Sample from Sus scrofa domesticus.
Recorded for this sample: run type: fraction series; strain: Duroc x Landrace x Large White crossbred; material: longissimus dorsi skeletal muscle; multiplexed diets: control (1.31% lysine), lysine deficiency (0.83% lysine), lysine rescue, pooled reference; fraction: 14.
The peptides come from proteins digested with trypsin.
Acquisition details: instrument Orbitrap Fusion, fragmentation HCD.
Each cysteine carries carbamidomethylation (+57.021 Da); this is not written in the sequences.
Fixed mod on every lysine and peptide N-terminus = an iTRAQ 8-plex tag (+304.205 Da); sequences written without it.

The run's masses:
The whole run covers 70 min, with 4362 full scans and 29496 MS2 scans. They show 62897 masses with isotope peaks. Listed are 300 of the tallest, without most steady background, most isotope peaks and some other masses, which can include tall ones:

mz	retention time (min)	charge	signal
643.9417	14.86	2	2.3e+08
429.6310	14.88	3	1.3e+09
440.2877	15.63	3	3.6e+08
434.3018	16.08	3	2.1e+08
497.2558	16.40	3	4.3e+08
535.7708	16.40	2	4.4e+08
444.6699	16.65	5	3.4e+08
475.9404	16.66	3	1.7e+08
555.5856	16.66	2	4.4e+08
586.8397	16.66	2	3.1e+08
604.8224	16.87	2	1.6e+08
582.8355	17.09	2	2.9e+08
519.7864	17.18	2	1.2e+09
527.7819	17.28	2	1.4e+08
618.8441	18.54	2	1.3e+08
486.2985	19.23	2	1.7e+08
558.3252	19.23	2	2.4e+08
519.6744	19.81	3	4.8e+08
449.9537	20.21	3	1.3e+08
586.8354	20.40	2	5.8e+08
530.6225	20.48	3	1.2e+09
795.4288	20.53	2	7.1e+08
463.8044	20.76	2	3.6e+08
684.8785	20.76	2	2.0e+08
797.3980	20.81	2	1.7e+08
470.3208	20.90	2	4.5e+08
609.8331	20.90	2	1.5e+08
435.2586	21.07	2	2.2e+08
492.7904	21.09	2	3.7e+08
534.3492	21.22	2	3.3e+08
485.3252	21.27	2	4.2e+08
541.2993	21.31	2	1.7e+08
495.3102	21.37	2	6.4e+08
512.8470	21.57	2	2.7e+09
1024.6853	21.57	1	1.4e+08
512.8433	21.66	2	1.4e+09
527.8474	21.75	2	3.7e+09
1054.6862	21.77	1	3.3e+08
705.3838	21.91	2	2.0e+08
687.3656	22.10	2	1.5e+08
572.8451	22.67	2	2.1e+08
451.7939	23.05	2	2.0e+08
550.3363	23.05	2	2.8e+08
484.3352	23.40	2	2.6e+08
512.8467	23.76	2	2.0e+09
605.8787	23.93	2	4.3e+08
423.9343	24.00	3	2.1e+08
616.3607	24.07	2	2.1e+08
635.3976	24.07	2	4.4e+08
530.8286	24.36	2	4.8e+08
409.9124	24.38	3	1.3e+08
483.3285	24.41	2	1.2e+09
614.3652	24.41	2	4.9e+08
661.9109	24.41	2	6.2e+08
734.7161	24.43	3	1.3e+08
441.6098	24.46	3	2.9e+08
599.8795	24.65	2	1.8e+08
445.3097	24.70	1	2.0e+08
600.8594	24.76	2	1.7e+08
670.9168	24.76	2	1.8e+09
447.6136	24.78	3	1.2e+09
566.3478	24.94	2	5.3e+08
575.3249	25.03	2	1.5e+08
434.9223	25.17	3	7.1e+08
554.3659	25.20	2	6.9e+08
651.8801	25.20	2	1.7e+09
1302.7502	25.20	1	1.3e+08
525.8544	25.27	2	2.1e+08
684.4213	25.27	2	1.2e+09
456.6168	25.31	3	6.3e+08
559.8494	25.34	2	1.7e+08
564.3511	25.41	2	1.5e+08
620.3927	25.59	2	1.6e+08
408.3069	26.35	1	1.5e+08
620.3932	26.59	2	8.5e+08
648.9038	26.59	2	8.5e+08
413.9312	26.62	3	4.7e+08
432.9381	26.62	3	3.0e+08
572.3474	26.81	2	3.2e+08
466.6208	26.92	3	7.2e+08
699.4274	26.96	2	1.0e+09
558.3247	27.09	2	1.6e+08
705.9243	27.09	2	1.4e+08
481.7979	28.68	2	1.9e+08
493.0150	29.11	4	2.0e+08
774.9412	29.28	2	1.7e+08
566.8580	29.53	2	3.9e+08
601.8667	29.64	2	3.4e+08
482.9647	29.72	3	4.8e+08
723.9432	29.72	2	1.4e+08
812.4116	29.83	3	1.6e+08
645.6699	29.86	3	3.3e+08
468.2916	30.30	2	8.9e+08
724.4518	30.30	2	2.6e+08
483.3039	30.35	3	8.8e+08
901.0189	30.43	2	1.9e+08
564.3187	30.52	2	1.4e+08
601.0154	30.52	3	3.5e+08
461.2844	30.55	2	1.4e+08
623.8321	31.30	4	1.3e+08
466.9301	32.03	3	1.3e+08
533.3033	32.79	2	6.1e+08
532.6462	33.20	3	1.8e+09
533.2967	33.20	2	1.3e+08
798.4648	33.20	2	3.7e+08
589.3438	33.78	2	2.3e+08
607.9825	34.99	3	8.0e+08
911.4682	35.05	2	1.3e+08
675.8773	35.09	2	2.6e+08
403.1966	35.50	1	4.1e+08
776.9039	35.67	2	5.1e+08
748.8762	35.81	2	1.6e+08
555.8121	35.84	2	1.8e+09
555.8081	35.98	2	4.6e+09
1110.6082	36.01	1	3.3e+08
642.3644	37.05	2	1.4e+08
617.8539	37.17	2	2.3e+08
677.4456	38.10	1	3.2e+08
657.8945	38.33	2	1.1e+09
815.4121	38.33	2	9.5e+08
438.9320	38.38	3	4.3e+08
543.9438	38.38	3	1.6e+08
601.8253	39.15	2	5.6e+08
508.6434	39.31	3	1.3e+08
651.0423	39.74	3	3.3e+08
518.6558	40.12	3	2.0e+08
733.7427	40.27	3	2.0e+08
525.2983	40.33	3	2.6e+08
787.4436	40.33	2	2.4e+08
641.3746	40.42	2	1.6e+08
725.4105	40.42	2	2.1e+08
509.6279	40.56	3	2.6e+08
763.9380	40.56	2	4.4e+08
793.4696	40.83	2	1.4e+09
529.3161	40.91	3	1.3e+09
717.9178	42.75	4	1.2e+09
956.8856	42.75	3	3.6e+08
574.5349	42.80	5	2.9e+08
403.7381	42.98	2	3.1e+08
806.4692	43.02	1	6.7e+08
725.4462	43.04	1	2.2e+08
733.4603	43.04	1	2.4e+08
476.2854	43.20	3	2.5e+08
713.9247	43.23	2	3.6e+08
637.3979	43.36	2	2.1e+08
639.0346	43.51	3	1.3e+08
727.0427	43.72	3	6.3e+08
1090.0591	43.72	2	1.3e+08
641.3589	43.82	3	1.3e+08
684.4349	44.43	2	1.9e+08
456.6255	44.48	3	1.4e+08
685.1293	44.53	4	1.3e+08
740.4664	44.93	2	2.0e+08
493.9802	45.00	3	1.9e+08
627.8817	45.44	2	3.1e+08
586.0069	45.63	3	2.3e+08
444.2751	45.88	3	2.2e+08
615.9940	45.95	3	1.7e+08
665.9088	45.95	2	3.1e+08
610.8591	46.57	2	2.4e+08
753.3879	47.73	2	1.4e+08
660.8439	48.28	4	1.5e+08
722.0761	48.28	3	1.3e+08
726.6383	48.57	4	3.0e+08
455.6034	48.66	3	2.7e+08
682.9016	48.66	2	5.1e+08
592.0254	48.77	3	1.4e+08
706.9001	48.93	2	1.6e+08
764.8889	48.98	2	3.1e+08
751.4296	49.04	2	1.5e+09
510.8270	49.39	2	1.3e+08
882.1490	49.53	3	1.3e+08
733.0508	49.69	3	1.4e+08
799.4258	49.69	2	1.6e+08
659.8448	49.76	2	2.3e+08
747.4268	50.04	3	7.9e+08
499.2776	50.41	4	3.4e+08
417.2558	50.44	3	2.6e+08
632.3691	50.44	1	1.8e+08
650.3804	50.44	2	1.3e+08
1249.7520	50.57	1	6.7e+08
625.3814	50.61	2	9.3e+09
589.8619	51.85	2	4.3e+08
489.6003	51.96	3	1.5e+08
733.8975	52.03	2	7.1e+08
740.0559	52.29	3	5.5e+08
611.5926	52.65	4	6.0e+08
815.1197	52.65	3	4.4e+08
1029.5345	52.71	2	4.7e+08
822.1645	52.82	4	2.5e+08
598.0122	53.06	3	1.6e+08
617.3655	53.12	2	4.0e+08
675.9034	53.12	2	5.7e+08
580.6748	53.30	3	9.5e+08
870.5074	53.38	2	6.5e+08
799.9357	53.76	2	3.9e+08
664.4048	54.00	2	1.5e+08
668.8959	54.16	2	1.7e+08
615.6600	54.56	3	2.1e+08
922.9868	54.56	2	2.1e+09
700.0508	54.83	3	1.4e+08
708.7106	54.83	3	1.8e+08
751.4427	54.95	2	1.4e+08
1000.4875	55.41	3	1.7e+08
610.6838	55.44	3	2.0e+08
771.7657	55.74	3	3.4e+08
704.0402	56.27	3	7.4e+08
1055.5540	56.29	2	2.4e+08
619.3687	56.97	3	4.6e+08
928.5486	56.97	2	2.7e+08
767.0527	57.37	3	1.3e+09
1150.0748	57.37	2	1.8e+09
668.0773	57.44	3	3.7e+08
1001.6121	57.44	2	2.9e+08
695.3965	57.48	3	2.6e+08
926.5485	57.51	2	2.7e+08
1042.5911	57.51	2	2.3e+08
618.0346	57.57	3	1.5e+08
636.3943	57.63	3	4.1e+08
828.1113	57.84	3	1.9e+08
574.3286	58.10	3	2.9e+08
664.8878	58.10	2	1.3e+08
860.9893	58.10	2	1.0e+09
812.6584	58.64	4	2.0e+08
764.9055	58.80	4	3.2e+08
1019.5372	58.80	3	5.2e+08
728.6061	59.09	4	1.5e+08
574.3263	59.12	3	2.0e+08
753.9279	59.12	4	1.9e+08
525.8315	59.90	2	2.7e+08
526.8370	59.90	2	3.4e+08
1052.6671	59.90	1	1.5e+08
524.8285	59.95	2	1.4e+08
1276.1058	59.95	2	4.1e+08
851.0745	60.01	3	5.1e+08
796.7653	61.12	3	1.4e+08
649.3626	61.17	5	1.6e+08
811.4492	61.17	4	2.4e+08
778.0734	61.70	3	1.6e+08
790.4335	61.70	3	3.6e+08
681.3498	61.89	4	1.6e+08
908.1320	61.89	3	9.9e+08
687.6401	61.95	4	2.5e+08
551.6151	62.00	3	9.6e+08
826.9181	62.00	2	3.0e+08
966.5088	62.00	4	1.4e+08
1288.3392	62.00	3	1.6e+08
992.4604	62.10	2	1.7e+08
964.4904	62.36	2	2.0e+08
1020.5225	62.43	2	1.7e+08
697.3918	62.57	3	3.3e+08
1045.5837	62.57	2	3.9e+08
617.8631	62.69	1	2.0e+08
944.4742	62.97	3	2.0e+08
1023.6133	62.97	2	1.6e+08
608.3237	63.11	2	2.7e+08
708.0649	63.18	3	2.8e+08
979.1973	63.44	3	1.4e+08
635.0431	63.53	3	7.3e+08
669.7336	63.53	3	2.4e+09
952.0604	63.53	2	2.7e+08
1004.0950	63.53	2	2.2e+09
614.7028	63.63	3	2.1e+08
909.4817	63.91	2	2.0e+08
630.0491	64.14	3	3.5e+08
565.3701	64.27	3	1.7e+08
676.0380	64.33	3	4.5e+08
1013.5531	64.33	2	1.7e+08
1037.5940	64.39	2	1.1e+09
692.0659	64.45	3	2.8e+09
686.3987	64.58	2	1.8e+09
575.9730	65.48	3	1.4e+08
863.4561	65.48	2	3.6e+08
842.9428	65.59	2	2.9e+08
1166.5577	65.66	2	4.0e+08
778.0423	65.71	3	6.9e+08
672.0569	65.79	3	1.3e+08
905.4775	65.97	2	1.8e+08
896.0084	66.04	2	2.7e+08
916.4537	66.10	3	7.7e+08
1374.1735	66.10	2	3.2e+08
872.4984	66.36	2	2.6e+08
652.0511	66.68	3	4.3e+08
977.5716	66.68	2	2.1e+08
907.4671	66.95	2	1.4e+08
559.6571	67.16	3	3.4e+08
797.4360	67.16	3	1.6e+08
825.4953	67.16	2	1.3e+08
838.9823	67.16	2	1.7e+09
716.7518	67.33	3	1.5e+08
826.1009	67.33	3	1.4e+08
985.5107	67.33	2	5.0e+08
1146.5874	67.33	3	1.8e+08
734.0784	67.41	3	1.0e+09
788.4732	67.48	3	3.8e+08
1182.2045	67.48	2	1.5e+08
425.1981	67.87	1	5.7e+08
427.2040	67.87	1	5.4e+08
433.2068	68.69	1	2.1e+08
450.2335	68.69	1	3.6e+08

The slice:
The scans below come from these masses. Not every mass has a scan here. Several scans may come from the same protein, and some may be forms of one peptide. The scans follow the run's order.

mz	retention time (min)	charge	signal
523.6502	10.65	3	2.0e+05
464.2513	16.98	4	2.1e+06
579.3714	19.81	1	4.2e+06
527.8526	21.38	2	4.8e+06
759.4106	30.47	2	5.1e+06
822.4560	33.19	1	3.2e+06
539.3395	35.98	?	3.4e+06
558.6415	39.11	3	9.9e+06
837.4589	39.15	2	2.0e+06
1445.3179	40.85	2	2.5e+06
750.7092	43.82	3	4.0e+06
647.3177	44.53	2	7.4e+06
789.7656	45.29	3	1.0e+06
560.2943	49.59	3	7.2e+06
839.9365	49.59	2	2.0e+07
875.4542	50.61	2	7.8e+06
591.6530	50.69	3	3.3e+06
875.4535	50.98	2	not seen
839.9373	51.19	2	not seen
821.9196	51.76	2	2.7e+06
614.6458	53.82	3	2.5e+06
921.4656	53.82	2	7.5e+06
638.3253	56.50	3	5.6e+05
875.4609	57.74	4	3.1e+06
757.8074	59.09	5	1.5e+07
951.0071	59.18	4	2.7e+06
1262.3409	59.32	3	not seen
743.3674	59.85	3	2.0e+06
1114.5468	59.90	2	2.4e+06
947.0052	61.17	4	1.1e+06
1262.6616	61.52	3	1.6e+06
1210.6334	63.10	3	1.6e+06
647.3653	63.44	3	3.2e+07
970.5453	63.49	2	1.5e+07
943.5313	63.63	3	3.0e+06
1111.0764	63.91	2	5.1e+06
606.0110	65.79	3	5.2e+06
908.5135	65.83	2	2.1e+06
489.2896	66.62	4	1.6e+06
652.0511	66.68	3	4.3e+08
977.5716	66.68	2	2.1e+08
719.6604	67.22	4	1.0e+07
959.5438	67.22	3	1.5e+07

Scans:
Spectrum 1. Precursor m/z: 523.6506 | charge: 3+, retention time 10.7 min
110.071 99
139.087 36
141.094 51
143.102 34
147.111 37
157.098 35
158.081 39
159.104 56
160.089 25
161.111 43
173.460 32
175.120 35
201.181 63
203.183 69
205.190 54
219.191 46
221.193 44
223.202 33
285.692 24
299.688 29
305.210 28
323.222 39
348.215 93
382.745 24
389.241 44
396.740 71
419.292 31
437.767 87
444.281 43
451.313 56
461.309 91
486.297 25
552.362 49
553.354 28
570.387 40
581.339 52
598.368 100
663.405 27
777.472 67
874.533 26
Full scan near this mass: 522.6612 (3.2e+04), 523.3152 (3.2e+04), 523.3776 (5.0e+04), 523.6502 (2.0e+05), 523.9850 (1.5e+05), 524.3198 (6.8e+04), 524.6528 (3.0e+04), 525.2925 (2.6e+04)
Top candidate: RHPPPQTK
Estimated confidence: very strong, 99%
Next best: none in contention
Protein: DIS3-like exonuclease 2 (DIS3L2, A0A8D1RBY4)
Peak labels: H immonium at 110.071; b2^2+ at 299.688; intact tag at 305.210; b3^2+ at 348.215; y4^2+ at 389.241; b4^2+ at 396.740; y5^2+ at 437.767; y1 at 451.313; b1 at 461.309; y6^2+ at 486.297; y2 at 552.362; b2-NH3 at 581.339; b2 at 598.368; y4 at 777.472; y5 at 874.533

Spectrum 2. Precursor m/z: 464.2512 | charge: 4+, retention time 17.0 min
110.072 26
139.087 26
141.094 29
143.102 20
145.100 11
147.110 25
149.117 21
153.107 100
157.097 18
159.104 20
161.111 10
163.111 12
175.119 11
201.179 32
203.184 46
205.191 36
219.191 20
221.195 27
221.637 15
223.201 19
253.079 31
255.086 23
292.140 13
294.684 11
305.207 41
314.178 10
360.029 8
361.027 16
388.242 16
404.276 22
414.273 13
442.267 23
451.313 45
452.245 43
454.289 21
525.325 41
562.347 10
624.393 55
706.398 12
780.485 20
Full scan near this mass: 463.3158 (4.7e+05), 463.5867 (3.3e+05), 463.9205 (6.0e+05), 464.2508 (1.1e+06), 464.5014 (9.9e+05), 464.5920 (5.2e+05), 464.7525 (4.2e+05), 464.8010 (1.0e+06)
Top candidate: none found

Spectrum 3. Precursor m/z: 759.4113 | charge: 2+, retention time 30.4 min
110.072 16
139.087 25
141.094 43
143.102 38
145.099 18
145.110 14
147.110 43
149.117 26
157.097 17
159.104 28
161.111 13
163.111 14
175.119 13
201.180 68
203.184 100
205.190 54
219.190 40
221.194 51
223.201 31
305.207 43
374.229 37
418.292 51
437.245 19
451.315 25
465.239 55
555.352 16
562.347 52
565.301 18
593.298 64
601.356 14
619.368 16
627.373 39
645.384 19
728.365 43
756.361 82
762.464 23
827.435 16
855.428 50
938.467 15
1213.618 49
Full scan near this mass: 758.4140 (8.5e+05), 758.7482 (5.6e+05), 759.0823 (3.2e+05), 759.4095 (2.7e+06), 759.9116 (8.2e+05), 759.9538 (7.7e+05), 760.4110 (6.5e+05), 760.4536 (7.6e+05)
Top candidate: CQYVTE[-18.0106]K
Estimated confidence: moderate, 80%
Next best: CQYVT[-18.0106]EK - very weak, 10%
Protein: Fructose-bisphosphate aldolase (ALDOA, A0A8D1HN75)
Peak labels, assuming the first: a1 at 437.245; y1 at 451.315; b1 at 465.239; y2 at 562.347; a2 at 565.301; b2 at 593.298; y3-H2O at 645.384; a3 at 728.365; b3 at 756.361; y4 at 762.464; a4 at 827.435; b4 at 855.428; b5-H2O at 938.467

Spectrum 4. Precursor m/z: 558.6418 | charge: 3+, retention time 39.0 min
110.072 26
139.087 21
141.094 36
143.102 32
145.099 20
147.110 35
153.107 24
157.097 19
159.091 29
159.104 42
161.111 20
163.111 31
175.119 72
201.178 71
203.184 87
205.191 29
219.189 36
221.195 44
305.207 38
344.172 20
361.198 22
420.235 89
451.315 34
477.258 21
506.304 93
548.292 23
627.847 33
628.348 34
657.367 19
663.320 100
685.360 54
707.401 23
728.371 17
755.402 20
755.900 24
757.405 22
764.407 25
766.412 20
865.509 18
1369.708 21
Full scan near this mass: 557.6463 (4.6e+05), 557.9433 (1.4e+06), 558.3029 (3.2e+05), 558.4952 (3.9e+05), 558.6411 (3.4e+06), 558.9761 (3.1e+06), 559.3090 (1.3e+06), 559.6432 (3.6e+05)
Top candidate: DGADFAKWR
Estimated confidence: very strong, 99%
Next best: none in contention
Protein: Fructose-bisphosphate aldolase (ALDOA, A0A8D1HN75)
Peak labels: W immonium at 159.091; y1 at 175.119; y2-NH3 at 344.172; y2 at 361.198; b1 at 420.235; b2 at 477.258; y5^2+ at 506.304; b3 at 548.292; y8^2+ at 627.847; y8^2+ M+1 at 628.348; b7^2+ at 657.367; b4 at 663.320

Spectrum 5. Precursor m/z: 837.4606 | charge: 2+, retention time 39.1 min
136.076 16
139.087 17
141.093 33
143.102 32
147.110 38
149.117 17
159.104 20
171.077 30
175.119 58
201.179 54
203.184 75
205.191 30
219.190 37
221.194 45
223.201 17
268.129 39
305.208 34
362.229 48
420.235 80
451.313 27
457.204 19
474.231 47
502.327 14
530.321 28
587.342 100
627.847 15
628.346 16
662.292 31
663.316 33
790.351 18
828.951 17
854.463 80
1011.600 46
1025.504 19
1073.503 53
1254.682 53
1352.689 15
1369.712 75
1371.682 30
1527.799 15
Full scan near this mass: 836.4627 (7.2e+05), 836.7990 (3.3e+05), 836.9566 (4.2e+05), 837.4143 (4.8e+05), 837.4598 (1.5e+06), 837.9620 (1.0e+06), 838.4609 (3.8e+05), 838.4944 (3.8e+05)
Same neutral mass as scan 4, in a different charge state and at about the same time. Recurring here: scan 4's b1, b4, y1 and y8^2+.
Top candidate: DGADFAKWR
Estimated confidence: strong, 90%
Next best: none in contention
Protein: Fructose-bisphosphate aldolase (ALDOA, A0A8D1HN75)
Peak labels: y1 at 175.119; b1 at 420.235; y8^2+ at 627.847; y8^2+ M+1 at 628.346; b4 at 663.316; parent-NH3^2+ at 828.951; y5 at 1011.600; y8 at 1254.682

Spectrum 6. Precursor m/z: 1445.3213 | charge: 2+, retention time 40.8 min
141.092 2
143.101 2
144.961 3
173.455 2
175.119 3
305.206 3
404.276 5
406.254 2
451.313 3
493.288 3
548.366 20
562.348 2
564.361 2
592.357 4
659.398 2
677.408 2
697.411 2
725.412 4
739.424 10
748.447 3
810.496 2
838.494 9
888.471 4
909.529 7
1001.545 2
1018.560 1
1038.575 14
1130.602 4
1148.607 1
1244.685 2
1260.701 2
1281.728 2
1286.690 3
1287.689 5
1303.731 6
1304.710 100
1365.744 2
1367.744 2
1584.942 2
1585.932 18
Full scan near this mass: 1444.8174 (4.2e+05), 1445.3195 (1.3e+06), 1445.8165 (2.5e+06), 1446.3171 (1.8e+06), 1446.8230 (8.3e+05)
Top candidate: unknown

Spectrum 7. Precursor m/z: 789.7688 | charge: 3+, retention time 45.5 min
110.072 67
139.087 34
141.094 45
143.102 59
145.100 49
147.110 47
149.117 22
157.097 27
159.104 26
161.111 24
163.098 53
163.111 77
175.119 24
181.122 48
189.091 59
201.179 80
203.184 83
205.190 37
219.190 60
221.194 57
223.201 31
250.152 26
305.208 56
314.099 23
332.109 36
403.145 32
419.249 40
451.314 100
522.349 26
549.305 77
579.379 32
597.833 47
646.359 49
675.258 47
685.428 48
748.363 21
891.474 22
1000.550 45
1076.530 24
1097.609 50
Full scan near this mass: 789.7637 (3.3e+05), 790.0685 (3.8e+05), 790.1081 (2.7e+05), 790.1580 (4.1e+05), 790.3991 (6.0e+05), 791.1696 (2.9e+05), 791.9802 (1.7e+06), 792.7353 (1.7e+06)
Top candidate: no peptide assigned

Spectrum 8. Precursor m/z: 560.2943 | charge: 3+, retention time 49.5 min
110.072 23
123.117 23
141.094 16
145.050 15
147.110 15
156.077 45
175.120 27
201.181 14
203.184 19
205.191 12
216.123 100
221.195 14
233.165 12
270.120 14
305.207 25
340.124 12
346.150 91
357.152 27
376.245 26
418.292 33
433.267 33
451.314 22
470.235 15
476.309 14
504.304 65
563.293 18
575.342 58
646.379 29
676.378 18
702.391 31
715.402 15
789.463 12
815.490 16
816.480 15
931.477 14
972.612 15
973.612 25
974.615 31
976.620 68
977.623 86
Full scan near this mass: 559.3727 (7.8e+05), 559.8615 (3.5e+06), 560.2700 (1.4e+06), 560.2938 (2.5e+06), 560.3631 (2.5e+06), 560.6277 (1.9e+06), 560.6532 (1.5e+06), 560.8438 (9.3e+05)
Top candidate: AGAAASESLFISNH
Estimated confidence: very strong, 99%
Next best: none in contention
Protein: Fructose-bisphosphate aldolase (ALDOA, A0A8D1HN75)
Peak labels: H immonium at 110.072; y1 at 156.077; y2 at 270.120; y3-NH3 at 340.124; y3 at 357.152; b1 at 376.245; b2 at 433.267; y4 at 470.235; a3 at 476.309; b3 at 504.304; b4 at 575.342; b5 at 646.379; b6-H2O at 715.402; b8-H2O at 931.477

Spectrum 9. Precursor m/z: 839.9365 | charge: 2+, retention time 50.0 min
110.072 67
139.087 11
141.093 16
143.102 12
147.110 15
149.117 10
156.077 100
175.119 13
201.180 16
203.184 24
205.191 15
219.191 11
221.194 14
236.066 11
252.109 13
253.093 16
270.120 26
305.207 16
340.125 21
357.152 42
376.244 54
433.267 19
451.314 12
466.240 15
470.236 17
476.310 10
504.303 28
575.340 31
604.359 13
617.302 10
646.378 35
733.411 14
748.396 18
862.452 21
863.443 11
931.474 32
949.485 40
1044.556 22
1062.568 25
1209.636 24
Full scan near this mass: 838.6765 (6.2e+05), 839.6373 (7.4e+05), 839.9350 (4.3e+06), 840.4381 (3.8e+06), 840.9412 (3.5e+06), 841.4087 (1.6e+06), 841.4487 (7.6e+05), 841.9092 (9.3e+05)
Same neutral mass as scan 8, at another charge. Recurring here: scan 8's b2, b3, b4, b5, y1, y2, y3 and y4.
Top candidate: AGAAASESLFISNH
Estimated confidence: very strong, 99%
Next best: none in contention
Protein: Fructose-bisphosphate aldolase (ALDOA, A0A8D1HN75)
Peak labels: H immonium at 110.072; y1 at 156.077; y2-H2O at 252.109; y2-NH3 at 253.093; y2 at 270.120; y3-NH3 at 340.125; y3 at 357.152; b1 at 376.244; b2 at 433.267; y4 at 470.236; a3 at 476.310; b3 at 504.303; b4 at 575.340; y5 at 617.302; b5 at 646.378; b6 at 733.411; b7 at 862.452; b8-H2O at 931.474; b8 at 949.485; b9-H2O at 1044.556; b9 at 1062.568; b10 at 1209.636

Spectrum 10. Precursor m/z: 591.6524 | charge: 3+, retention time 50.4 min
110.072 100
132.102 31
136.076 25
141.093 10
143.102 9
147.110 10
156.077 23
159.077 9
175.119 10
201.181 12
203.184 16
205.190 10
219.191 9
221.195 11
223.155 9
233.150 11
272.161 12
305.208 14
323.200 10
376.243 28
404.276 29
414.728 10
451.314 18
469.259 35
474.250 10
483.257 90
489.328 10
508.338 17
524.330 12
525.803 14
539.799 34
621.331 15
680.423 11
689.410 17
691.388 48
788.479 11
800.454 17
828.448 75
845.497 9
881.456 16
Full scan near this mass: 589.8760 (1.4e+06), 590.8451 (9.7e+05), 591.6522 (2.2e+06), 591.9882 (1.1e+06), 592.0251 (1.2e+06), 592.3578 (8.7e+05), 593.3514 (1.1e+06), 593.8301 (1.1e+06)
Top candidate: ALSDHHIYLEGTL
Estimated confidence: very strong, 99%
Next best: none in contention
Protein: Fructose-bisphosphate aldolase (ALDOA, A0A8D1HN75)
Peak labels: H immonium at 110.072; y1 at 132.102; Y immonium at 136.076; GT internal at 159.077; y2 at 233.150; y3-H2O at 272.161; b1 at 376.243; b5^2+ at 414.728; b6-H2O^2+ at 474.250; b6^2+ at 483.257; b2 at 489.328; b7^2+ at 539.799; b8^2+ at 621.331; b4 at 691.388; a5 at 800.454; b5 at 828.448

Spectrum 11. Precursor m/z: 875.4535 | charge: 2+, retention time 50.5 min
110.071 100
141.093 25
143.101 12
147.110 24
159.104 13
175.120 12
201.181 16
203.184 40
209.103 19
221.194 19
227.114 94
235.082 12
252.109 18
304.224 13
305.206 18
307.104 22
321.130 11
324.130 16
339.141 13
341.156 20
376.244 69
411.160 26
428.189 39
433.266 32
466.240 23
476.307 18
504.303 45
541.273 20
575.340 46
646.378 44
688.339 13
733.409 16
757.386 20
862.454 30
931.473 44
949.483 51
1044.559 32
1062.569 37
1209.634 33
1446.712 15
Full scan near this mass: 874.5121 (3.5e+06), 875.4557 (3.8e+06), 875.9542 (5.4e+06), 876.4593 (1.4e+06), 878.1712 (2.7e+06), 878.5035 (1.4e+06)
Compared with scan 8, the neutral mass is about 71.03 Da heavier. Recurring here: scan 8's b1, b2, b3, b4 and b5. Shifted by that mass: that scan's y1 to 227.114 (y2 here), y2 to 341.156 (y3 here), y3 to 428.189 (y4 here), y4 to 541.273 (y5 here).
Top candidate: AGAAASESLFISNHA
Estimated confidence: very strong, 99%
Next best: none in contention
Protein: Fructose-bisphosphate aldolase (ALDOA, A0A8D1HN75)
Peak labels: H immonium at 110.071; y2-H2O at 209.103; y2 at 227.114; NH internal at 252.109; SNH-H2O internal at 321.130; y3-NH3 at 324.130; SNH internal at 339.141; y3 at 341.156; b1 at 376.244; y4-NH3 at 411.160; y4 at 428.189; b2 at 433.266; a3 at 476.307; b3 at 504.303; y5 at 541.273; b4 at 575.340; b5 at 646.378; y6 at 688.339; b6 at 733.409; b7 at 862.454; b8-H2O at 931.473; b8 at 949.483; b9-H2O at 1044.559; b9 at 1062.569; b10 at 1209.634

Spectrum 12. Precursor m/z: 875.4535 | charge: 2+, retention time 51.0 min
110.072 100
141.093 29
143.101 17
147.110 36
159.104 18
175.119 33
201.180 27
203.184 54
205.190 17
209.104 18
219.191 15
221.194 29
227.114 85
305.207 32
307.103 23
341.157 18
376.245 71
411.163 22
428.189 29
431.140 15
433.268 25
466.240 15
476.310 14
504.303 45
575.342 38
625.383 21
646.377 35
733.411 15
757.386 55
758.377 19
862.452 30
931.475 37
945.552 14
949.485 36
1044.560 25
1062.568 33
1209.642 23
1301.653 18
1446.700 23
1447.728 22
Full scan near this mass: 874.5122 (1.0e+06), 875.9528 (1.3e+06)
Same precursor as scan 11 and at about the same time. The peaks in common include that scan's b6, b7, b8, b9, b10, y2, y3 and y4.
Top candidate: AGAAASESLFISNHA
Estimated confidence: very strong, 99%
Next best: none in contention
Protein: Fructose-bisphosphate aldolase (ALDOA, A0A8D1HN75)
Peak labels: H immonium at 110.072; y2-H2O at 209.104; y2 at 227.114; y3 at 341.157; b1 at 376.245; y4-NH3 at 411.163; y4 at 428.189; b2 at 433.268; a3 at 476.310; b3 at 504.303; b4 at 575.342; b5 at 646.377; b6 at 733.411; b7 at 862.452; b8-H2O at 931.475; b8 at 949.485; b9-H2O at 1044.560; b9 at 1062.568; b10 at 1209.642

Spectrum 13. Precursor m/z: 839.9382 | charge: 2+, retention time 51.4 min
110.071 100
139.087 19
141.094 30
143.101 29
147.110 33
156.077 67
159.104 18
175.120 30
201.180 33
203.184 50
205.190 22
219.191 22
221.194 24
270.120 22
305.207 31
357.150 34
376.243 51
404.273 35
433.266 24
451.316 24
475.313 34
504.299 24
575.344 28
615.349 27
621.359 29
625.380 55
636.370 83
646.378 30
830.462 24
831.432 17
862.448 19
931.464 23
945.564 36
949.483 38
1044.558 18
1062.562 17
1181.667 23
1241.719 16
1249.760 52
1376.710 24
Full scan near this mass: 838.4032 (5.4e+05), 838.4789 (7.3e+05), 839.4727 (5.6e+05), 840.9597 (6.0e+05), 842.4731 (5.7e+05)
The same neutral mass as scan 8, at another charge, but 2 min later. The peaks in common include scan 8's b1, b2, b3, b4, b5, y1, y2 and y3.
Top candidate: AGAAASESLFISNH
Estimated confidence: very strong, 99%
Next best: none in contention
Protein: Fructose-bisphosphate aldolase (ALDOA, A0A8D1HN75)
Peak labels: H immonium at 110.071; y1 at 156.077; y2 at 270.120; y3 at 357.150; b1 at 376.243; b2 at 433.266; b3 at 504.299; b4 at 575.344; b5 at 646.378; parent-NH3^2+ at 831.432; b7 at 862.448; b8-H2O at 931.464; b8 at 949.483; b9-H2O at 1044.558; b9 at 1062.562

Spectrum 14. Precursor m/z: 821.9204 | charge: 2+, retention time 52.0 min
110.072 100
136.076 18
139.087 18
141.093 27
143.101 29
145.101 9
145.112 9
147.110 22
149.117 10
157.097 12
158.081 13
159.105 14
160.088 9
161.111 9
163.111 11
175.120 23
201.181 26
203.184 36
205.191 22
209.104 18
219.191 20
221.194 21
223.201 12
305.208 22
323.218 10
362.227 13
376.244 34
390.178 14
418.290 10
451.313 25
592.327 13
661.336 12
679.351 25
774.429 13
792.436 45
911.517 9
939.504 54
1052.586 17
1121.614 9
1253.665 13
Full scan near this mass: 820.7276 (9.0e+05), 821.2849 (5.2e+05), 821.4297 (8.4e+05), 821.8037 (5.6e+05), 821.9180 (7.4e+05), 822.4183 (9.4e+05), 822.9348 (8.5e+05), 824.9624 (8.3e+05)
Top candidate: ASESLFISNHAY
Estimated confidence: very strong, 99%
Next best: none in contention
Protein: Fructose-bisphosphate aldolase (ALDOA, A0A8D1HN75)
Peak labels: H immonium at 110.072; Y immonium at 136.076; HA internal at 209.104; b1 at 376.244; y3 at 390.178; b3 at 592.327; b4-H2O at 661.336; b4 at 679.351; b5-H2O at 774.429; b5 at 792.436; b6 at 939.504; b7 at 1052.586; b8-H2O at 1121.614; b9 at 1253.665

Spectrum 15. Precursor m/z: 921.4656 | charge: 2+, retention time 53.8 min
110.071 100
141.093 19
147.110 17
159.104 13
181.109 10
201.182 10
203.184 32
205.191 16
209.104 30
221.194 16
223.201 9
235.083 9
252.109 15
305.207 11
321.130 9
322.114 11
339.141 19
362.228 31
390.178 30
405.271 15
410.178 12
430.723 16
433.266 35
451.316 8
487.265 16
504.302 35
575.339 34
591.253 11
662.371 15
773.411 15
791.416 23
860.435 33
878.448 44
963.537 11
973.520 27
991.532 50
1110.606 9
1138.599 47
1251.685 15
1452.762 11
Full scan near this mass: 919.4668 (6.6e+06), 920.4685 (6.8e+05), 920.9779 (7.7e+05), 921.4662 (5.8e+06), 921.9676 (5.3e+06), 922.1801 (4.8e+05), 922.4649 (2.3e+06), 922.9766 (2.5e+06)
Compared with scan 14, this peptide measures about 199.09 Da heavier. Shared peaks include that scan's y3. Moved by the same mass: scan 14's b1 to 575.339 (b4 here), b3 to 791.416 (b6 here), b4 to 878.448 (b7 here), b5 to 991.532 (b8 here), b6 to 1138.599 (b9 here).
Top candidate: GAAASESLFISNHAY
Estimated confidence: very strong, 99%
Next best: none in contention
Protein: Fructose-bisphosphate aldolase (ALDOA, A0A8D1HN75)
Peak labels: H immonium at 110.071; HA-CO internal at 181.109; HA internal at 209.104; NH internal at 252.109; SNH-H2O internal at 321.130; SNH internal at 339.141; b1 at 362.228; y3 at 390.178; a2 at 405.271; SNHA internal at 410.178; b2 at 433.266; b3 at 504.302; b4 at 575.339; y5 at 591.253; b5 at 662.371; b6-H2O at 773.411; b6 at 791.416; b7-H2O at 860.435; b7 at 878.448; a8 at 963.537; b8-H2O at 973.520; b8 at 991.532; a9 at 1110.606; b9 at 1138.599; b10 at 1251.685; b12 at 1452.762

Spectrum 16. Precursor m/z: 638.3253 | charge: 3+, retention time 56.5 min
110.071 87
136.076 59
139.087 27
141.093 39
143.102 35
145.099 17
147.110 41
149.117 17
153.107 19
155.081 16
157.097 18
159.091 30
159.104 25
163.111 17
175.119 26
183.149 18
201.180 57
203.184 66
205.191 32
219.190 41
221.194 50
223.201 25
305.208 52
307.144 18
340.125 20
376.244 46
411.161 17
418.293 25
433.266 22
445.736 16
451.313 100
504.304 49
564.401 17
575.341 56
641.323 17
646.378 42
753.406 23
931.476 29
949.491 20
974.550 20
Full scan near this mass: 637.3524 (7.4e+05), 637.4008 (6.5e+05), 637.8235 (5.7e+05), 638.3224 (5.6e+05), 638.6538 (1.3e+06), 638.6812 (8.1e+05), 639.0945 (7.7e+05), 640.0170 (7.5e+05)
Against scan 15, the neutral mass is about 71.04 Da heavier. Shifted by that mass: that scan's b1 to 433.266 (b2 here), b2 to 504.304 (b3 here), b3 to 575.341 (b4 here), b4 to 646.378 (b5 here), b7 to 949.491 (b8 here).
Top candidate: AGAAASESLFISNHAY
Estimated confidence: strong, 90%
Next best: none in contention
Protein: Fructose-bisphosphate aldolase (ALDOA, A0A8D1HN75)
Peak labels: H immonium at 110.071; Y immonium at 136.076; intact tag at 305.208; b1 at 376.244; b2 at 433.266; b3 at 504.304; b4 at 575.341; b5 at 646.378; b8-H2O at 931.476; b8 at 949.491

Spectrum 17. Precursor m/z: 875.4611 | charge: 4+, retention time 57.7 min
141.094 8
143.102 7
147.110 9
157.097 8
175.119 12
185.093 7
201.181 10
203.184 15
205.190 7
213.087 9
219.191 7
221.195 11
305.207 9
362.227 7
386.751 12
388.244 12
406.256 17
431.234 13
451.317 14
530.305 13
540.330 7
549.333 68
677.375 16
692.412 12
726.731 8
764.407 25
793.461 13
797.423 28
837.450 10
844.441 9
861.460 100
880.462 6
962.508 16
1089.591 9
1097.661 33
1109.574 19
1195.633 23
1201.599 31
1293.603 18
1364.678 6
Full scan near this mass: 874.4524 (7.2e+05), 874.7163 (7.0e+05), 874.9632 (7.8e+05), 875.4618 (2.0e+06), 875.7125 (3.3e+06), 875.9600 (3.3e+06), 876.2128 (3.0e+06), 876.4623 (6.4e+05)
Top candidate: TPLRPLDPTRPQGINCGPDFTPSFANLGR
Estimated confidence: strong, 90%
Next best: none in contention
Protein: Eukaryotic translation initiation factor 4 gamma 1 isoform 6 (A0A480Z822)
Peak labels: PS-CO internal at 157.097; y1 at 175.119; PS internal at 185.093; DP internal at 213.087; b4^2+ at 386.751; y8^2+ at 431.234; y5 at 530.305; b7-H2O^2+ at 540.330; b7^2+ at 549.333; y6 at 677.375; PLRPLD internal at 692.412; b17^3+ at 726.731; y7 at 764.407; b19^3+ at 797.423; y8-NH3 at 844.441; y8 at 861.460; y9 at 962.508; b17^2+ at 1089.591; b7 at 1097.661; y10 at 1109.574; b19^2+ at 1195.633; y22^2+ at 1201.599

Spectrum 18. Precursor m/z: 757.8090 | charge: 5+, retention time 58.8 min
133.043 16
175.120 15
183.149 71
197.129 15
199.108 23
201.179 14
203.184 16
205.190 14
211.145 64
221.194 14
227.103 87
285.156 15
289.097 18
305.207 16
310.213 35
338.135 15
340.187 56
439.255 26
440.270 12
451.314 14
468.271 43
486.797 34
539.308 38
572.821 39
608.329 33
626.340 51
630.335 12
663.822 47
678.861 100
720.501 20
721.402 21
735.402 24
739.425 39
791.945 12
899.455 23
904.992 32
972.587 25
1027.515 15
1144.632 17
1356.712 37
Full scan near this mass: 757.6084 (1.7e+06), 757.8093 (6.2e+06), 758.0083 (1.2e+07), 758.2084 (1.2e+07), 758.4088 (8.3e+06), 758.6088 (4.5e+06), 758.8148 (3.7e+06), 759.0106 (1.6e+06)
Top candidate: YASICQQNGIVPIVEPEILPDGDHDLKR
Estimated confidence: very strong, 99%
Next best: none in contention
Protein: Fructose-bisphosphate aldolase (ALDOA, A0A8D1HN75)
Peak labels: C(cam) immonium at 133.043; y1 at 175.120; PI-CO internal at 183.149; VP internal at 197.129; EP-CO internal at 199.108; PI internal at 211.145; EP internal at 227.103; NGI internal at 285.156; CQ internal at 289.097; IVP internal at 310.213; PEI internal at 340.187; PIVE internal at 439.255; b1 at 468.271; y5^2+ at 486.797; b2 at 539.308; y7^2+ at 572.821; b3-H2O at 608.329; b3 at 626.340; y8^2+ at 630.335; y9^2+ at 678.861; y3 at 720.501; y10^2+ at 735.402; b4 at 739.425; y11^2+ at 791.945; b5 at 899.455; y13^2+ at 904.992; y5 at 972.587; b6 at 1027.515; y7 at 1144.632; y9 at 1356.712

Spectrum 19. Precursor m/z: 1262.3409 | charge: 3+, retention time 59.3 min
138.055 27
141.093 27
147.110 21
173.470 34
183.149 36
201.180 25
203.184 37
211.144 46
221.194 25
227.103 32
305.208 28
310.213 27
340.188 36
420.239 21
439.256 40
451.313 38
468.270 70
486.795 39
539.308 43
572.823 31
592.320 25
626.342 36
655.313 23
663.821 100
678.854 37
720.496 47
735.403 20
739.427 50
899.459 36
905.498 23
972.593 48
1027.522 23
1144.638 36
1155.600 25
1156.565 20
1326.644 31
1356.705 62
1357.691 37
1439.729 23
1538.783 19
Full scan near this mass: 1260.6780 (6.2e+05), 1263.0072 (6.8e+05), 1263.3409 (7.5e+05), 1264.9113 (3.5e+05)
Same neutral mass as scan 18, at another charge. The peaks in common include that scan's y3, y5, y5^2+, y7, y7^2+, y9, y9^2+ and y10^2+.
Top candidate: YASICQQNGIVPIVEPEILPDGDHDLKR
Estimated confidence: very strong, 99%
Next best: none in contention
Protein: Fructose-bisphosphate aldolase (ALDOA, A0A8D1HN75)
Peak labels: PI-CO internal at 183.149; PI internal at 211.144; EP internal at 227.103; IVP internal at 310.213; PEI internal at 340.188; PIVE internal at 439.256; b1 at 468.270; y5^2+ at 486.795; b2 at 539.308; y7^2+ at 572.823; b3 at 626.342; y9^2+ at 678.854; y3 at 720.496; y10^2+ at 735.403; b4 at 739.427; b5 at 899.459; y5 at 972.593; b6 at 1027.522; y7 at 1144.638; b7 at 1155.600; b9 at 1326.644; y9 at 1356.705; b10 at 1439.729; b11 at 1538.783

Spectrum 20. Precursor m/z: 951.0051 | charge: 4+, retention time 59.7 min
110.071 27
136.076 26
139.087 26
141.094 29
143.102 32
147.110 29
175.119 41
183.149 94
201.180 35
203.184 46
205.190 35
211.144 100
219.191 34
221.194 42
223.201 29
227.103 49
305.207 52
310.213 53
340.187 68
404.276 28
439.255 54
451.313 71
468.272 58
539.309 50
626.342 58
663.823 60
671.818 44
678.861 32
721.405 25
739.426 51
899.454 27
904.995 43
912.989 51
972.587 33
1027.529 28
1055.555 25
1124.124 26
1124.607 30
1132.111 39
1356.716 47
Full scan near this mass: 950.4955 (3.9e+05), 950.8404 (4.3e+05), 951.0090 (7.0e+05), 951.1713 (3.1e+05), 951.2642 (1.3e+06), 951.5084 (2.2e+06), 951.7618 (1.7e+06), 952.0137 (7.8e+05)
Top candidate: YASICQQNGIVPIVEP[+15.9949]EILPDGDHDLKR
Estimated confidence: very weak, 20%
Next best: YASICQQNGIVP[+15.9949]IVEPEILPDGDHDLKR - very weak, 15%
Protein: Fructose-bisphosphate aldolase (ALDOA, A0A8D1HN75), if the peptide is right
Peak labels, assuming the first: H immonium at 110.071; Y immonium at 136.076; y1 at 175.119; IVP internal at 310.213; PIVE internal at 439.255; b1 at 468.272; b2 at 539.309; b3 at 626.342; y9^2+ at 678.861; b4 at 739.426; b5 at 899.454; y13^2+ at 912.989; y5 at 972.587; b6 at 1027.529; y17^2+ at 1132.111; y9 at 1356.716

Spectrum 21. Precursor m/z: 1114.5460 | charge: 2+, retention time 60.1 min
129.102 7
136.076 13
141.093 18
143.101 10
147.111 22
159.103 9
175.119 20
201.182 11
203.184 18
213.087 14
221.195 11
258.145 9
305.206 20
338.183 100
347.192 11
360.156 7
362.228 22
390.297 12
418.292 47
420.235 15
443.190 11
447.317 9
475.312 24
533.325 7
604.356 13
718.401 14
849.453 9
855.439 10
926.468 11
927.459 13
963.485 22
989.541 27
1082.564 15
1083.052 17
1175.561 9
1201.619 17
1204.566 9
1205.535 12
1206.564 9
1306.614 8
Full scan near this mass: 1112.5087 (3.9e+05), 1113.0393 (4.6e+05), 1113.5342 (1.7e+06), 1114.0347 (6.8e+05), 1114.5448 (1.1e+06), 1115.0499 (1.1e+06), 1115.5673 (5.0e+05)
Top candidate: IGENMNPDGM[+15.9949]VALLDYR
Estimated confidence: very strong, 98%
Next best: none in contention
Protein: Translationally-controlled tumor protein (TPT1, P61288)
Peak labels: Y immonium at 136.076; y1 at 175.119; PD internal at 213.087; y2 at 338.183; a1 at 390.297; b1 at 418.292; a2 at 447.317; b2 at 475.312; b3 at 604.356; b4 at 718.401; b5 at 849.453; b6 at 963.485; y9-CH4SO at 989.541; b8 at 1175.561; y11-CH4SO at 1201.619

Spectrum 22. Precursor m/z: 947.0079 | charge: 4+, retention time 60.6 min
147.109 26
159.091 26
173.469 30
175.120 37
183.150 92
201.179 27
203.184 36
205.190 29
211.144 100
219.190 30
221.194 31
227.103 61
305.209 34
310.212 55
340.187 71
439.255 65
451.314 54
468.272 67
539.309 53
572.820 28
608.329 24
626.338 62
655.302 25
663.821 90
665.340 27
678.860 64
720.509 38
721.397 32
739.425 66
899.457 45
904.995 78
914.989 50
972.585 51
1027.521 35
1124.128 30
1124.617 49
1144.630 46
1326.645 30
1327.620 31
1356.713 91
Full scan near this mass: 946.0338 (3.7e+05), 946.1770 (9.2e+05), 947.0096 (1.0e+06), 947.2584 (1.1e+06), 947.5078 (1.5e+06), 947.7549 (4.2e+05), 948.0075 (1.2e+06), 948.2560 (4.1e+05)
The same neutral mass as scan 19, in a different charge state. The peaks in common include scan 19's b6, b9, y3, y5, y7, y7^2+, y9 and y9^2+.
Top candidate: YASICQQNGIVPIVEPEILPDGDHDLKR
Estimated confidence: very strong, 99%
Next best: none in contention
Protein: Fructose-bisphosphate aldolase (ALDOA, A0A8D1HN75)
Peak labels: y1 at 175.120; PI-CO internal at 183.150; PI internal at 211.144; EP internal at 227.103; IVP internal at 310.212; PEI internal at 340.187; PIVE internal at 439.255; b1 at 468.272; b2 at 539.309; y7^2+ at 572.820; b3-H2O at 608.329; b3 at 626.338; y9^2+ at 678.860; y3 at 720.509; b4 at 739.425; b5 at 899.457; y13^2+ at 904.995; y5 at 972.585; b6 at 1027.521; y17^2+ at 1124.128; y7 at 1144.630; b9 at 1326.645; y9 at 1356.713

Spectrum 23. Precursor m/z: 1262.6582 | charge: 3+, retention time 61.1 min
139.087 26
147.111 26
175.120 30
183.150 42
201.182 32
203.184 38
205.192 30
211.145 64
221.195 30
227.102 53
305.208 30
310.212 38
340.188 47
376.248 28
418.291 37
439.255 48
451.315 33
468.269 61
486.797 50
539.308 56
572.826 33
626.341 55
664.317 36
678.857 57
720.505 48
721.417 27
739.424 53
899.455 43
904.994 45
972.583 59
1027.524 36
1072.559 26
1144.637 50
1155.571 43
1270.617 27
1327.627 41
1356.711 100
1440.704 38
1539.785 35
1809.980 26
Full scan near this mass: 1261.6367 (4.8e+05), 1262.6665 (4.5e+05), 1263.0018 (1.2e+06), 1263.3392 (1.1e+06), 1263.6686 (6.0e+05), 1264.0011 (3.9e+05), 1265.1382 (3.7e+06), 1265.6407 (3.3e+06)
Relative to scan 18, the neutral mass is about 0.94 Da heavier. Shared peaks include that scan's y3, y5, y5^2+, y7, y7^2+, y9, y9^2+ and y13^2+.
Top candidate: YASICQQN[+0.9840]GIVPIVEPEILPDGDHDLKR
Estimated confidence: strong, 95%
Next best: none in contention
Protein: Fructose-bisphosphate aldolase (ALDOA, A0A8D1HN75)
Peak labels: y1 at 175.120; PI-CO internal at 183.150; PI internal at 211.145; EP internal at 227.102; IVP internal at 310.212; PEI internal at 340.188; PIVE internal at 439.255; b1 at 468.269; y5^2+ at 486.797; b2 at 539.308; y7^2+ at 572.826; b3 at 626.341; y9^2+ at 678.857; y3 at 720.505; b4-H2O at 721.417; b4 at 739.424; b5 at 899.455; y13^2+ at 904.994; y5 at 972.583; b6 at 1027.524; y7 at 1144.637; b7 at 1155.571; b8 at 1270.617; b9 at 1327.627; y9 at 1356.711; b10 at 1440.704; b11 at 1539.785

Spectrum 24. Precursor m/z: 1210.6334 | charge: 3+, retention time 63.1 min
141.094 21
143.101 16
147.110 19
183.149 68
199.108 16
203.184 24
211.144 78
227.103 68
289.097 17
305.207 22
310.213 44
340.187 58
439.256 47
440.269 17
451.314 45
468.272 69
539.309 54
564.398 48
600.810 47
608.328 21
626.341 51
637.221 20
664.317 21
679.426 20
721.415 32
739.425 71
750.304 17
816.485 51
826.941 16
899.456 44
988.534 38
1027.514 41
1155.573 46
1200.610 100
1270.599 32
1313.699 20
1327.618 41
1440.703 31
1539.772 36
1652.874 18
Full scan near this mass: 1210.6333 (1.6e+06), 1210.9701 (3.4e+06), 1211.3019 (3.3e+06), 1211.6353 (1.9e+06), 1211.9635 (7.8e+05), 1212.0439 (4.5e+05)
Against scan 23, this peptide measures about 156.07 Da lighter. Shared peaks include that scan's b4, b5, b6, b7, b8, b9, b10 and b11. Moved by the same mass, divided by the ion's charge: that scan's y9 to 1200.610 (y8 here), y9^2+ to 600.810 (y8^2+ here), y13^2+ to 826.941 (y12^2+ here).
Top candidate: YASICQQN[+0.9840]GIVPIVEPEILPDGDHDLK
Estimated confidence: very strong, 99%
Next best: none in contention
Protein: Fructose-bisphosphate aldolase (ALDOA, A0A8D1HN75)
Peak labels: PI-CO internal at 183.149; EP-CO internal at 199.108; PI internal at 211.144; EP internal at 227.103; CQ internal at 289.097; IVP internal at 310.213; PEI internal at 340.187; PIVE internal at 439.256; y1 at 451.314; b1 at 468.272; b2 at 539.309; y2 at 564.398; y8^2+ at 600.810; b3-H2O at 608.328; b3 at 626.341; PDGDHD internal at 637.221; y3 at 679.426; b4-H2O at 721.415; b4 at 739.425; y4 at 816.485; y12^2+ at 826.941; b5 at 899.456; y6 at 988.534; b6 at 1027.514; b7 at 1155.573; y8 at 1200.610; b8 at 1270.599; y9 at 1313.699; b9 at 1327.618; b10 at 1440.703; b11 at 1539.772; y12 at 1652.874

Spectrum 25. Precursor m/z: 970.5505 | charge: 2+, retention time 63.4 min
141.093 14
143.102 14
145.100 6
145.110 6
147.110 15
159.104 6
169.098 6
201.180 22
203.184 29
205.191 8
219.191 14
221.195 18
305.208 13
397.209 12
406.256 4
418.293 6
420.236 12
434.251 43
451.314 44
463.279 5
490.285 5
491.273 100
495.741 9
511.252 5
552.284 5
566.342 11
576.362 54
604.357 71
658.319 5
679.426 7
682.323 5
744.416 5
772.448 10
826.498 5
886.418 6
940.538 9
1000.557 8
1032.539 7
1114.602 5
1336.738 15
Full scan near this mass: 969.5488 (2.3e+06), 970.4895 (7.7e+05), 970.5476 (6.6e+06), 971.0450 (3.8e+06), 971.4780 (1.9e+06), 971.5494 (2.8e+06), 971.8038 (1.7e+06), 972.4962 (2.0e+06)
Top candidate: EGIPALDNFLDK
Estimated confidence: very strong, 99%
Next best: none in contention
Protein: Elongation factor 2 (A0A8D1M3L4)
Peak labels: PA internal at 169.098; PALD internal at 397.209; a1 at 406.256; b1 at 434.251; y1 at 451.314; a2 at 463.279; b2 at 491.273; PALDN internal at 511.252; y2 at 566.342; a3 at 576.362; b3 at 604.357; PALDNF internal at 658.319; y3 at 679.426; b5 at 772.448; y4 at 826.498; y5 at 940.538; b7 at 1000.557; b8 at 1114.602; y9 at 1336.738

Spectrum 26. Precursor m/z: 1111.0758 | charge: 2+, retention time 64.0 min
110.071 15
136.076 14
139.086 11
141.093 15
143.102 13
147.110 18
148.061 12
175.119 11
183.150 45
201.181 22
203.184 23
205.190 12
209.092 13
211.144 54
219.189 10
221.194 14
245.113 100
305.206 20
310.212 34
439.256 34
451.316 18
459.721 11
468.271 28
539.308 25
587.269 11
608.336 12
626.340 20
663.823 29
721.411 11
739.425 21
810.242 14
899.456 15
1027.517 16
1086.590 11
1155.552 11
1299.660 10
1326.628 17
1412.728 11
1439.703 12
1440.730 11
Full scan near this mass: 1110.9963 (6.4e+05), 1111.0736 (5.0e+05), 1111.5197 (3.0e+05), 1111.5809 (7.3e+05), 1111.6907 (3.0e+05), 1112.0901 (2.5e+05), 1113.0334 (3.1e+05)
Against scan 19, this peptide measures about 1563.86 Da lighter. Shared peaks include scan 19's b1, b2, b3, b4, b5, b6, b9 and b10.
Top candidate: YASICQQNGIVPIVEPE
Estimated confidence: strong, 85%
Next best: YASICQQNGLVPIVEPE - very weak, 15%
Protein: Fructose-bisphosphate aldolase (ALDOA, A0A8D1HN75)
Peak labels, assuming the first: Y immonium at 136.076; y1 at 148.061; y2 at 245.113; IVP internal at 310.212; PIVE internal at 439.256; b1 at 468.271; b2 at 539.308; b3-H2O at 608.336; b3 at 626.340; b4-H2O at 721.411; b4 at 739.425; b5 at 899.456; b6 at 1027.517; b7 at 1155.552; b9 at 1326.628; b10 at 1439.703

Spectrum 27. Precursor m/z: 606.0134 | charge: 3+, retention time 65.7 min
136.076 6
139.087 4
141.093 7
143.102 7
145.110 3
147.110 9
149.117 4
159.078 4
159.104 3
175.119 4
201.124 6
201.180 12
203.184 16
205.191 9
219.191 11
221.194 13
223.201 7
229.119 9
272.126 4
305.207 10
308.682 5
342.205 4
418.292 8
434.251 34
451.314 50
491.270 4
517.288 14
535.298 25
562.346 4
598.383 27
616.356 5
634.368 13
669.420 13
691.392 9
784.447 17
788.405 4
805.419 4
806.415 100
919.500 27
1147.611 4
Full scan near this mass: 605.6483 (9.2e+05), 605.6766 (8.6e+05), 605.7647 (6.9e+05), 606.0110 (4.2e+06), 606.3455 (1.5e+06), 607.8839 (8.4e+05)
Top candidate: ETVGDLLDAFK
Estimated confidence: very strong, 99%
Next best: none in contention
Protein: Eukaryotic translation initiation factor 4 gamma 1 isoform 6 (A0A480Z822)
Peak labels: TV internal at 201.124; DL internal at 229.119; b1 at 434.251; y1 at 451.314; b2-H2O at 517.288; b2 at 535.298; y2 at 598.383; b3-H2O at 616.356; b3 at 634.368; y3 at 669.420; b4 at 691.392; y4 at 784.447; b5-H2O at 788.405; b5 at 806.415; b6 at 919.500; b8 at 1147.611

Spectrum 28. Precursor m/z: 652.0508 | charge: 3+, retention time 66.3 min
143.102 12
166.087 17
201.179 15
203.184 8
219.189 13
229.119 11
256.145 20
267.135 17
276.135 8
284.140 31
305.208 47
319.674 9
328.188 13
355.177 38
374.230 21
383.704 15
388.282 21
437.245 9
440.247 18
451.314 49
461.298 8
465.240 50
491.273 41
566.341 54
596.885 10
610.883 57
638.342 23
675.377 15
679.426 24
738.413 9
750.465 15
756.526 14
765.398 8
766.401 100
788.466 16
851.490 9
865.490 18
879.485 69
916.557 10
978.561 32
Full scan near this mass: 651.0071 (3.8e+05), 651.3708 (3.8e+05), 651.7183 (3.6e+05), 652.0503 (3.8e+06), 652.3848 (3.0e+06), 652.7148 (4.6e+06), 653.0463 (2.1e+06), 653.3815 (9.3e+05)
Top candidate: CPLLKPWALTF
Estimated confidence: very strong, 99%
Next best: none in contention
Protein: Fructose-bisphosphate aldolase (ALDOA, A0A8D1HN75)
Peak labels: y1 at 166.087; y2 at 267.135; a1 at 437.245; b1 at 465.240; b5^2+ at 610.883; b3 at 675.377; b4 at 788.466

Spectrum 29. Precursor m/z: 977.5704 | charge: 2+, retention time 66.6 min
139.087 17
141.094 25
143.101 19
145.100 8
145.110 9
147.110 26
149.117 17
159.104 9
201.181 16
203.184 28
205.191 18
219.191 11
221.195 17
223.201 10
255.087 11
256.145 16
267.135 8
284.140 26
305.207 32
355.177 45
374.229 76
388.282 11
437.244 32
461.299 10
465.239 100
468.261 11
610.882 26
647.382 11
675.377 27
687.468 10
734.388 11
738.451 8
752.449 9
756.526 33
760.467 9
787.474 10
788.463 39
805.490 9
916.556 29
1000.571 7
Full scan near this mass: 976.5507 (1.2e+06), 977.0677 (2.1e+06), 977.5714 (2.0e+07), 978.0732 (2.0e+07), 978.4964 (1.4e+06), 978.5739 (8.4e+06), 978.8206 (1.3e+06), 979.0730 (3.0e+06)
Same neutral mass as scan 28, at another charge and at about the same time. Recurring here: scan 28's b1, b3, b4, b5^2+ and y2.
Top candidate: CPLLKPWALTF
Estimated confidence: very strong, 99%
Next best: none in contention
Protein: Fructose-bisphosphate aldolase (ALDOA, A0A8D1HN75)
Peak labels: y2 at 267.135; PWA internal at 355.177; a1 at 437.244; b1 at 465.239; PWAL internal at 468.261; b5^2+ at 610.882; a3 at 647.382; b3 at 675.377; y6 at 734.388; b7^2+ at 752.449; PLLK internal at 756.526; a4 at 760.467; KPWA internal at 787.474; b4 at 788.463

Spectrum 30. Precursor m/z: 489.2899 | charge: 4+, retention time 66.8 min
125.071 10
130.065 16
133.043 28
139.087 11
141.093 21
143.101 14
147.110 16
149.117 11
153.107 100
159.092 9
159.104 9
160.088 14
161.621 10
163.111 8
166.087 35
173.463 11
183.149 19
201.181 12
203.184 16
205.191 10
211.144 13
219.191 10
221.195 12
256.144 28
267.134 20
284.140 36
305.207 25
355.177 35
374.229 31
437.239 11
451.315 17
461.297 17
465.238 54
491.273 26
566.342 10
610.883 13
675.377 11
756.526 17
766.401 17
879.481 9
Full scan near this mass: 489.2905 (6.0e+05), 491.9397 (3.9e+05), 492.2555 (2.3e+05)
The same neutral mass as scan 28, at another charge. Recurring here: scan 28's b1, b3, b5^2+, y1 and y2.
Top candidate: CPLLKPWALTF
Estimated confidence: very strong, 99%
Next best: none in contention
Protein: Fructose-bisphosphate aldolase (ALDOA, A0A8D1HN75)
Peak labels: C(cam) immonium at 133.043; W immonium at 159.092; y1 at 166.087; y2 at 267.134; b1 at 465.238; b5^2+ at 610.883; b3 at 675.377

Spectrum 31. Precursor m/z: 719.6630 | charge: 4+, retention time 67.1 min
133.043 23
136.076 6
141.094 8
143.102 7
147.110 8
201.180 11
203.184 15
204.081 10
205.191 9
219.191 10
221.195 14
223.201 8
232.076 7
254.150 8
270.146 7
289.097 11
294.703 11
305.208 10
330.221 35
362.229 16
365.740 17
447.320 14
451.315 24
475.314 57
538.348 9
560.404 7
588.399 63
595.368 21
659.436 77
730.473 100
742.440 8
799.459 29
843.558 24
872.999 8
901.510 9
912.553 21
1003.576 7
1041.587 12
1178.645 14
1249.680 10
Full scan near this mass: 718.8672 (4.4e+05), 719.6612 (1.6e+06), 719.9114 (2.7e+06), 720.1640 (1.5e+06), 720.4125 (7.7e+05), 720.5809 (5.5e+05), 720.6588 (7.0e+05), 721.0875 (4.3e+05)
Top candidate: GLIAAICAGPTALLAHEIGFGSK
Estimated confidence: very strong, 99%
Next best: none in contention
Protein: Parkinson disease protein 7 homolog (PARK7, Q0R678)
Peak labels: C(cam) immonium at 133.043; CA-CO internal at 204.081; CA internal at 232.076; PTA internal at 270.146; CAG internal at 289.097; b1 at 362.229; a2 at 447.320; y1 at 451.315; b2 at 475.314; y2 at 538.348; a3 at 560.404; b3 at 588.399; y3 at 595.368; b4 at 659.436; b5 at 730.473; y4 at 742.440; y5 at 799.459; b6 at 843.558; y14^2+ at 872.999; y15^2+ at 901.510; y6 at 912.553; b7 at 1003.576; y7 at 1041.587; y8 at 1178.645; y9 at 1249.680

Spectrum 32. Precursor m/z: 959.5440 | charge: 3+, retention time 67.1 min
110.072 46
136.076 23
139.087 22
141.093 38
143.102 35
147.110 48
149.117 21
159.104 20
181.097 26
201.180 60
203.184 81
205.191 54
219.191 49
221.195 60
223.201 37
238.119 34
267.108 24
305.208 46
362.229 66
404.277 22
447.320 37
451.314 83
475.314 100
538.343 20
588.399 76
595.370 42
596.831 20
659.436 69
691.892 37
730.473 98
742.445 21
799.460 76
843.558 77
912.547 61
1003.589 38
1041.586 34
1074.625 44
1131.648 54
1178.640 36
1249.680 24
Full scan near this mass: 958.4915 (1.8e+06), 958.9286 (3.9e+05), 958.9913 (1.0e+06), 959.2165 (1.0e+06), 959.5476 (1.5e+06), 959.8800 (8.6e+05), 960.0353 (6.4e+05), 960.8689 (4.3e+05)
Top candidate: GLIAAICAGPTALLAHEIGFGSK selected as M+1
Estimated confidence: very strong, 99%
Next best: none in contention
Protein: Parkinson disease protein 7 homolog (PARK7, Q0R678)
Peak labels: H immonium at 110.072; HE internal at 267.108; b1 at 362.229; a2 at 447.320; y1 at 451.314; b2 at 475.314; y2 at 538.343; b3 at 588.399; y3 at 595.370; b4 at 659.436; b5 at 730.473; y4 at 742.445; y5 at 799.460; b6 at 843.558; y6 at 912.547; b7 at 1003.589; y7 at 1041.586; b8 at 1074.625; b9 at 1131.648; y8 at 1178.640; y9 at 1249.680

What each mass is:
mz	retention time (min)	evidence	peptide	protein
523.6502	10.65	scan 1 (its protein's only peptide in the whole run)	RHPPPQTK	DIS3L2 (rests on one peptide)
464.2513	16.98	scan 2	unknown	-
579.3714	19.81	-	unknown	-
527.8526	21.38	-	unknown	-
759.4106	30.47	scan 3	CQYVTE[-18.0106]K (site uncertain)	ALDOA
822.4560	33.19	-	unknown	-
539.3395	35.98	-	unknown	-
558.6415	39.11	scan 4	DGADFAKWR	ALDOA
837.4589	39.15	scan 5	DGADFAKWR	ALDOA
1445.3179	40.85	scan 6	unknown	-
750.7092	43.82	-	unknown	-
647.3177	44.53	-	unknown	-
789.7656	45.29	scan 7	unknown	-
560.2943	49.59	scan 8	AGAAASESLFISNH	ALDOA
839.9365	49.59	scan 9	AGAAASESLFISNH	ALDOA
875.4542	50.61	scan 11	AGAAASESLFISNHA	ALDOA
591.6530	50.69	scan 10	ALSDHHIYLEGTL	ALDOA
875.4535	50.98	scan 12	AGAAASESLFISNHA	ALDOA
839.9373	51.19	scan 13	AGAAASESLFISNH	ALDOA
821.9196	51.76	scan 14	ASESLFISNHAY	ALDOA
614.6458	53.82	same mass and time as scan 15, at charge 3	GAAASESLFISNHAY	ALDOA
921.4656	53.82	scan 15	GAAASESLFISNHAY	ALDOA
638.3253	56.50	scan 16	AGAAASESLFISNHAY	ALDOA
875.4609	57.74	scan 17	TPLRPLDPTRPQGINCGPDFTPSFANLGR	Eukaryotic translation initiation factor 4 gamma 1 isoform 6 (A0A480Z822)
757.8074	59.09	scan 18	YASICQQNGIVPIVEPEILPDGDHDLKR	ALDOA
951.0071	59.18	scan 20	YASICQQNGIVPIVEP[+15.9949]EILPDGDHDLKR (only a guess)	ALDOA, if the peptide is right
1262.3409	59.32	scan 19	YASICQQNGIVPIVEPEILPDGDHDLKR	ALDOA
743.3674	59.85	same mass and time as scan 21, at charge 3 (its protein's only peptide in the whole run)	IGENMNPDGM[+15.9949]VALLDYR	TPT1 (rests on one peptide)
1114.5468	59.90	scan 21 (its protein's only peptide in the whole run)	IGENMNPDGM[+15.9949]VALLDYR	TPT1 (rests on one peptide)
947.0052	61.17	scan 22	YASICQQNGIVPIVEPEILPDGDHDLKR	ALDOA
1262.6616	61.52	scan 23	YASICQQN[+0.9840]GIVPIVEPEILPDGDHDLKR	ALDOA
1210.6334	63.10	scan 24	YASICQQN[+0.9840]GIVPIVEPEILPDGDHDLK	ALDOA
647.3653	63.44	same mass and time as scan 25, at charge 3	EGIPALDNFLDK	Elongation factor 2 (A0A8D1M3L4)
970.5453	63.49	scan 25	EGIPALDNFLDK	Elongation factor 2 (A0A8D1M3L4)
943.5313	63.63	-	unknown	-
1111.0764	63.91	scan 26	YASICQQNGIVPIVEPE	ALDOA
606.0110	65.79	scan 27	ETVGDLLDAFK	Eukaryotic translation initiation factor 4 gamma 1 isoform 6 (A0A480Z822)
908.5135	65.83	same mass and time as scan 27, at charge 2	ETVGDLLDAFK	Eukaryotic translation initiation factor 4 gamma 1 isoform 6 (A0A480Z822)
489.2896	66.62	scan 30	CPLLKPWALTF	ALDOA
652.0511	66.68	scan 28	CPLLKPWALTF	ALDOA
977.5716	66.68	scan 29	CPLLKPWALTF	ALDOA
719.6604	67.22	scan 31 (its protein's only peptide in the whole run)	GLIAAICAGPTALLAHEIGFGSK	PARK7 (rests on one peptide)
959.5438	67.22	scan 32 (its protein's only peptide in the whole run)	GLIAAICAGPTALLAHEIGFGSK selected as M+1	PARK7 (rests on one peptide)

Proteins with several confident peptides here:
- Scans 3, 4, 5, 8, 9, 10, 11, 12, 13, 14, 15, 16, 18, 19, 22, 23, 24, 26, 28, 29 and 30: 12 peptides of Fructose-bisphosphate aldolase (ALDOA, A0A8D1HN75). These scans cover residues 313-321, 346-380, 388-400, 462-472 and 521-536 of its 536 residues. Scan 20 may belong here too.
- Scans 17 and 27: 2 peptides of Eukaryotic translation initiation factor 4 gamma 1 isoform 6 (A0A480Z822). These scans cover residues 499-509 and 621-649 of its 1613 residues.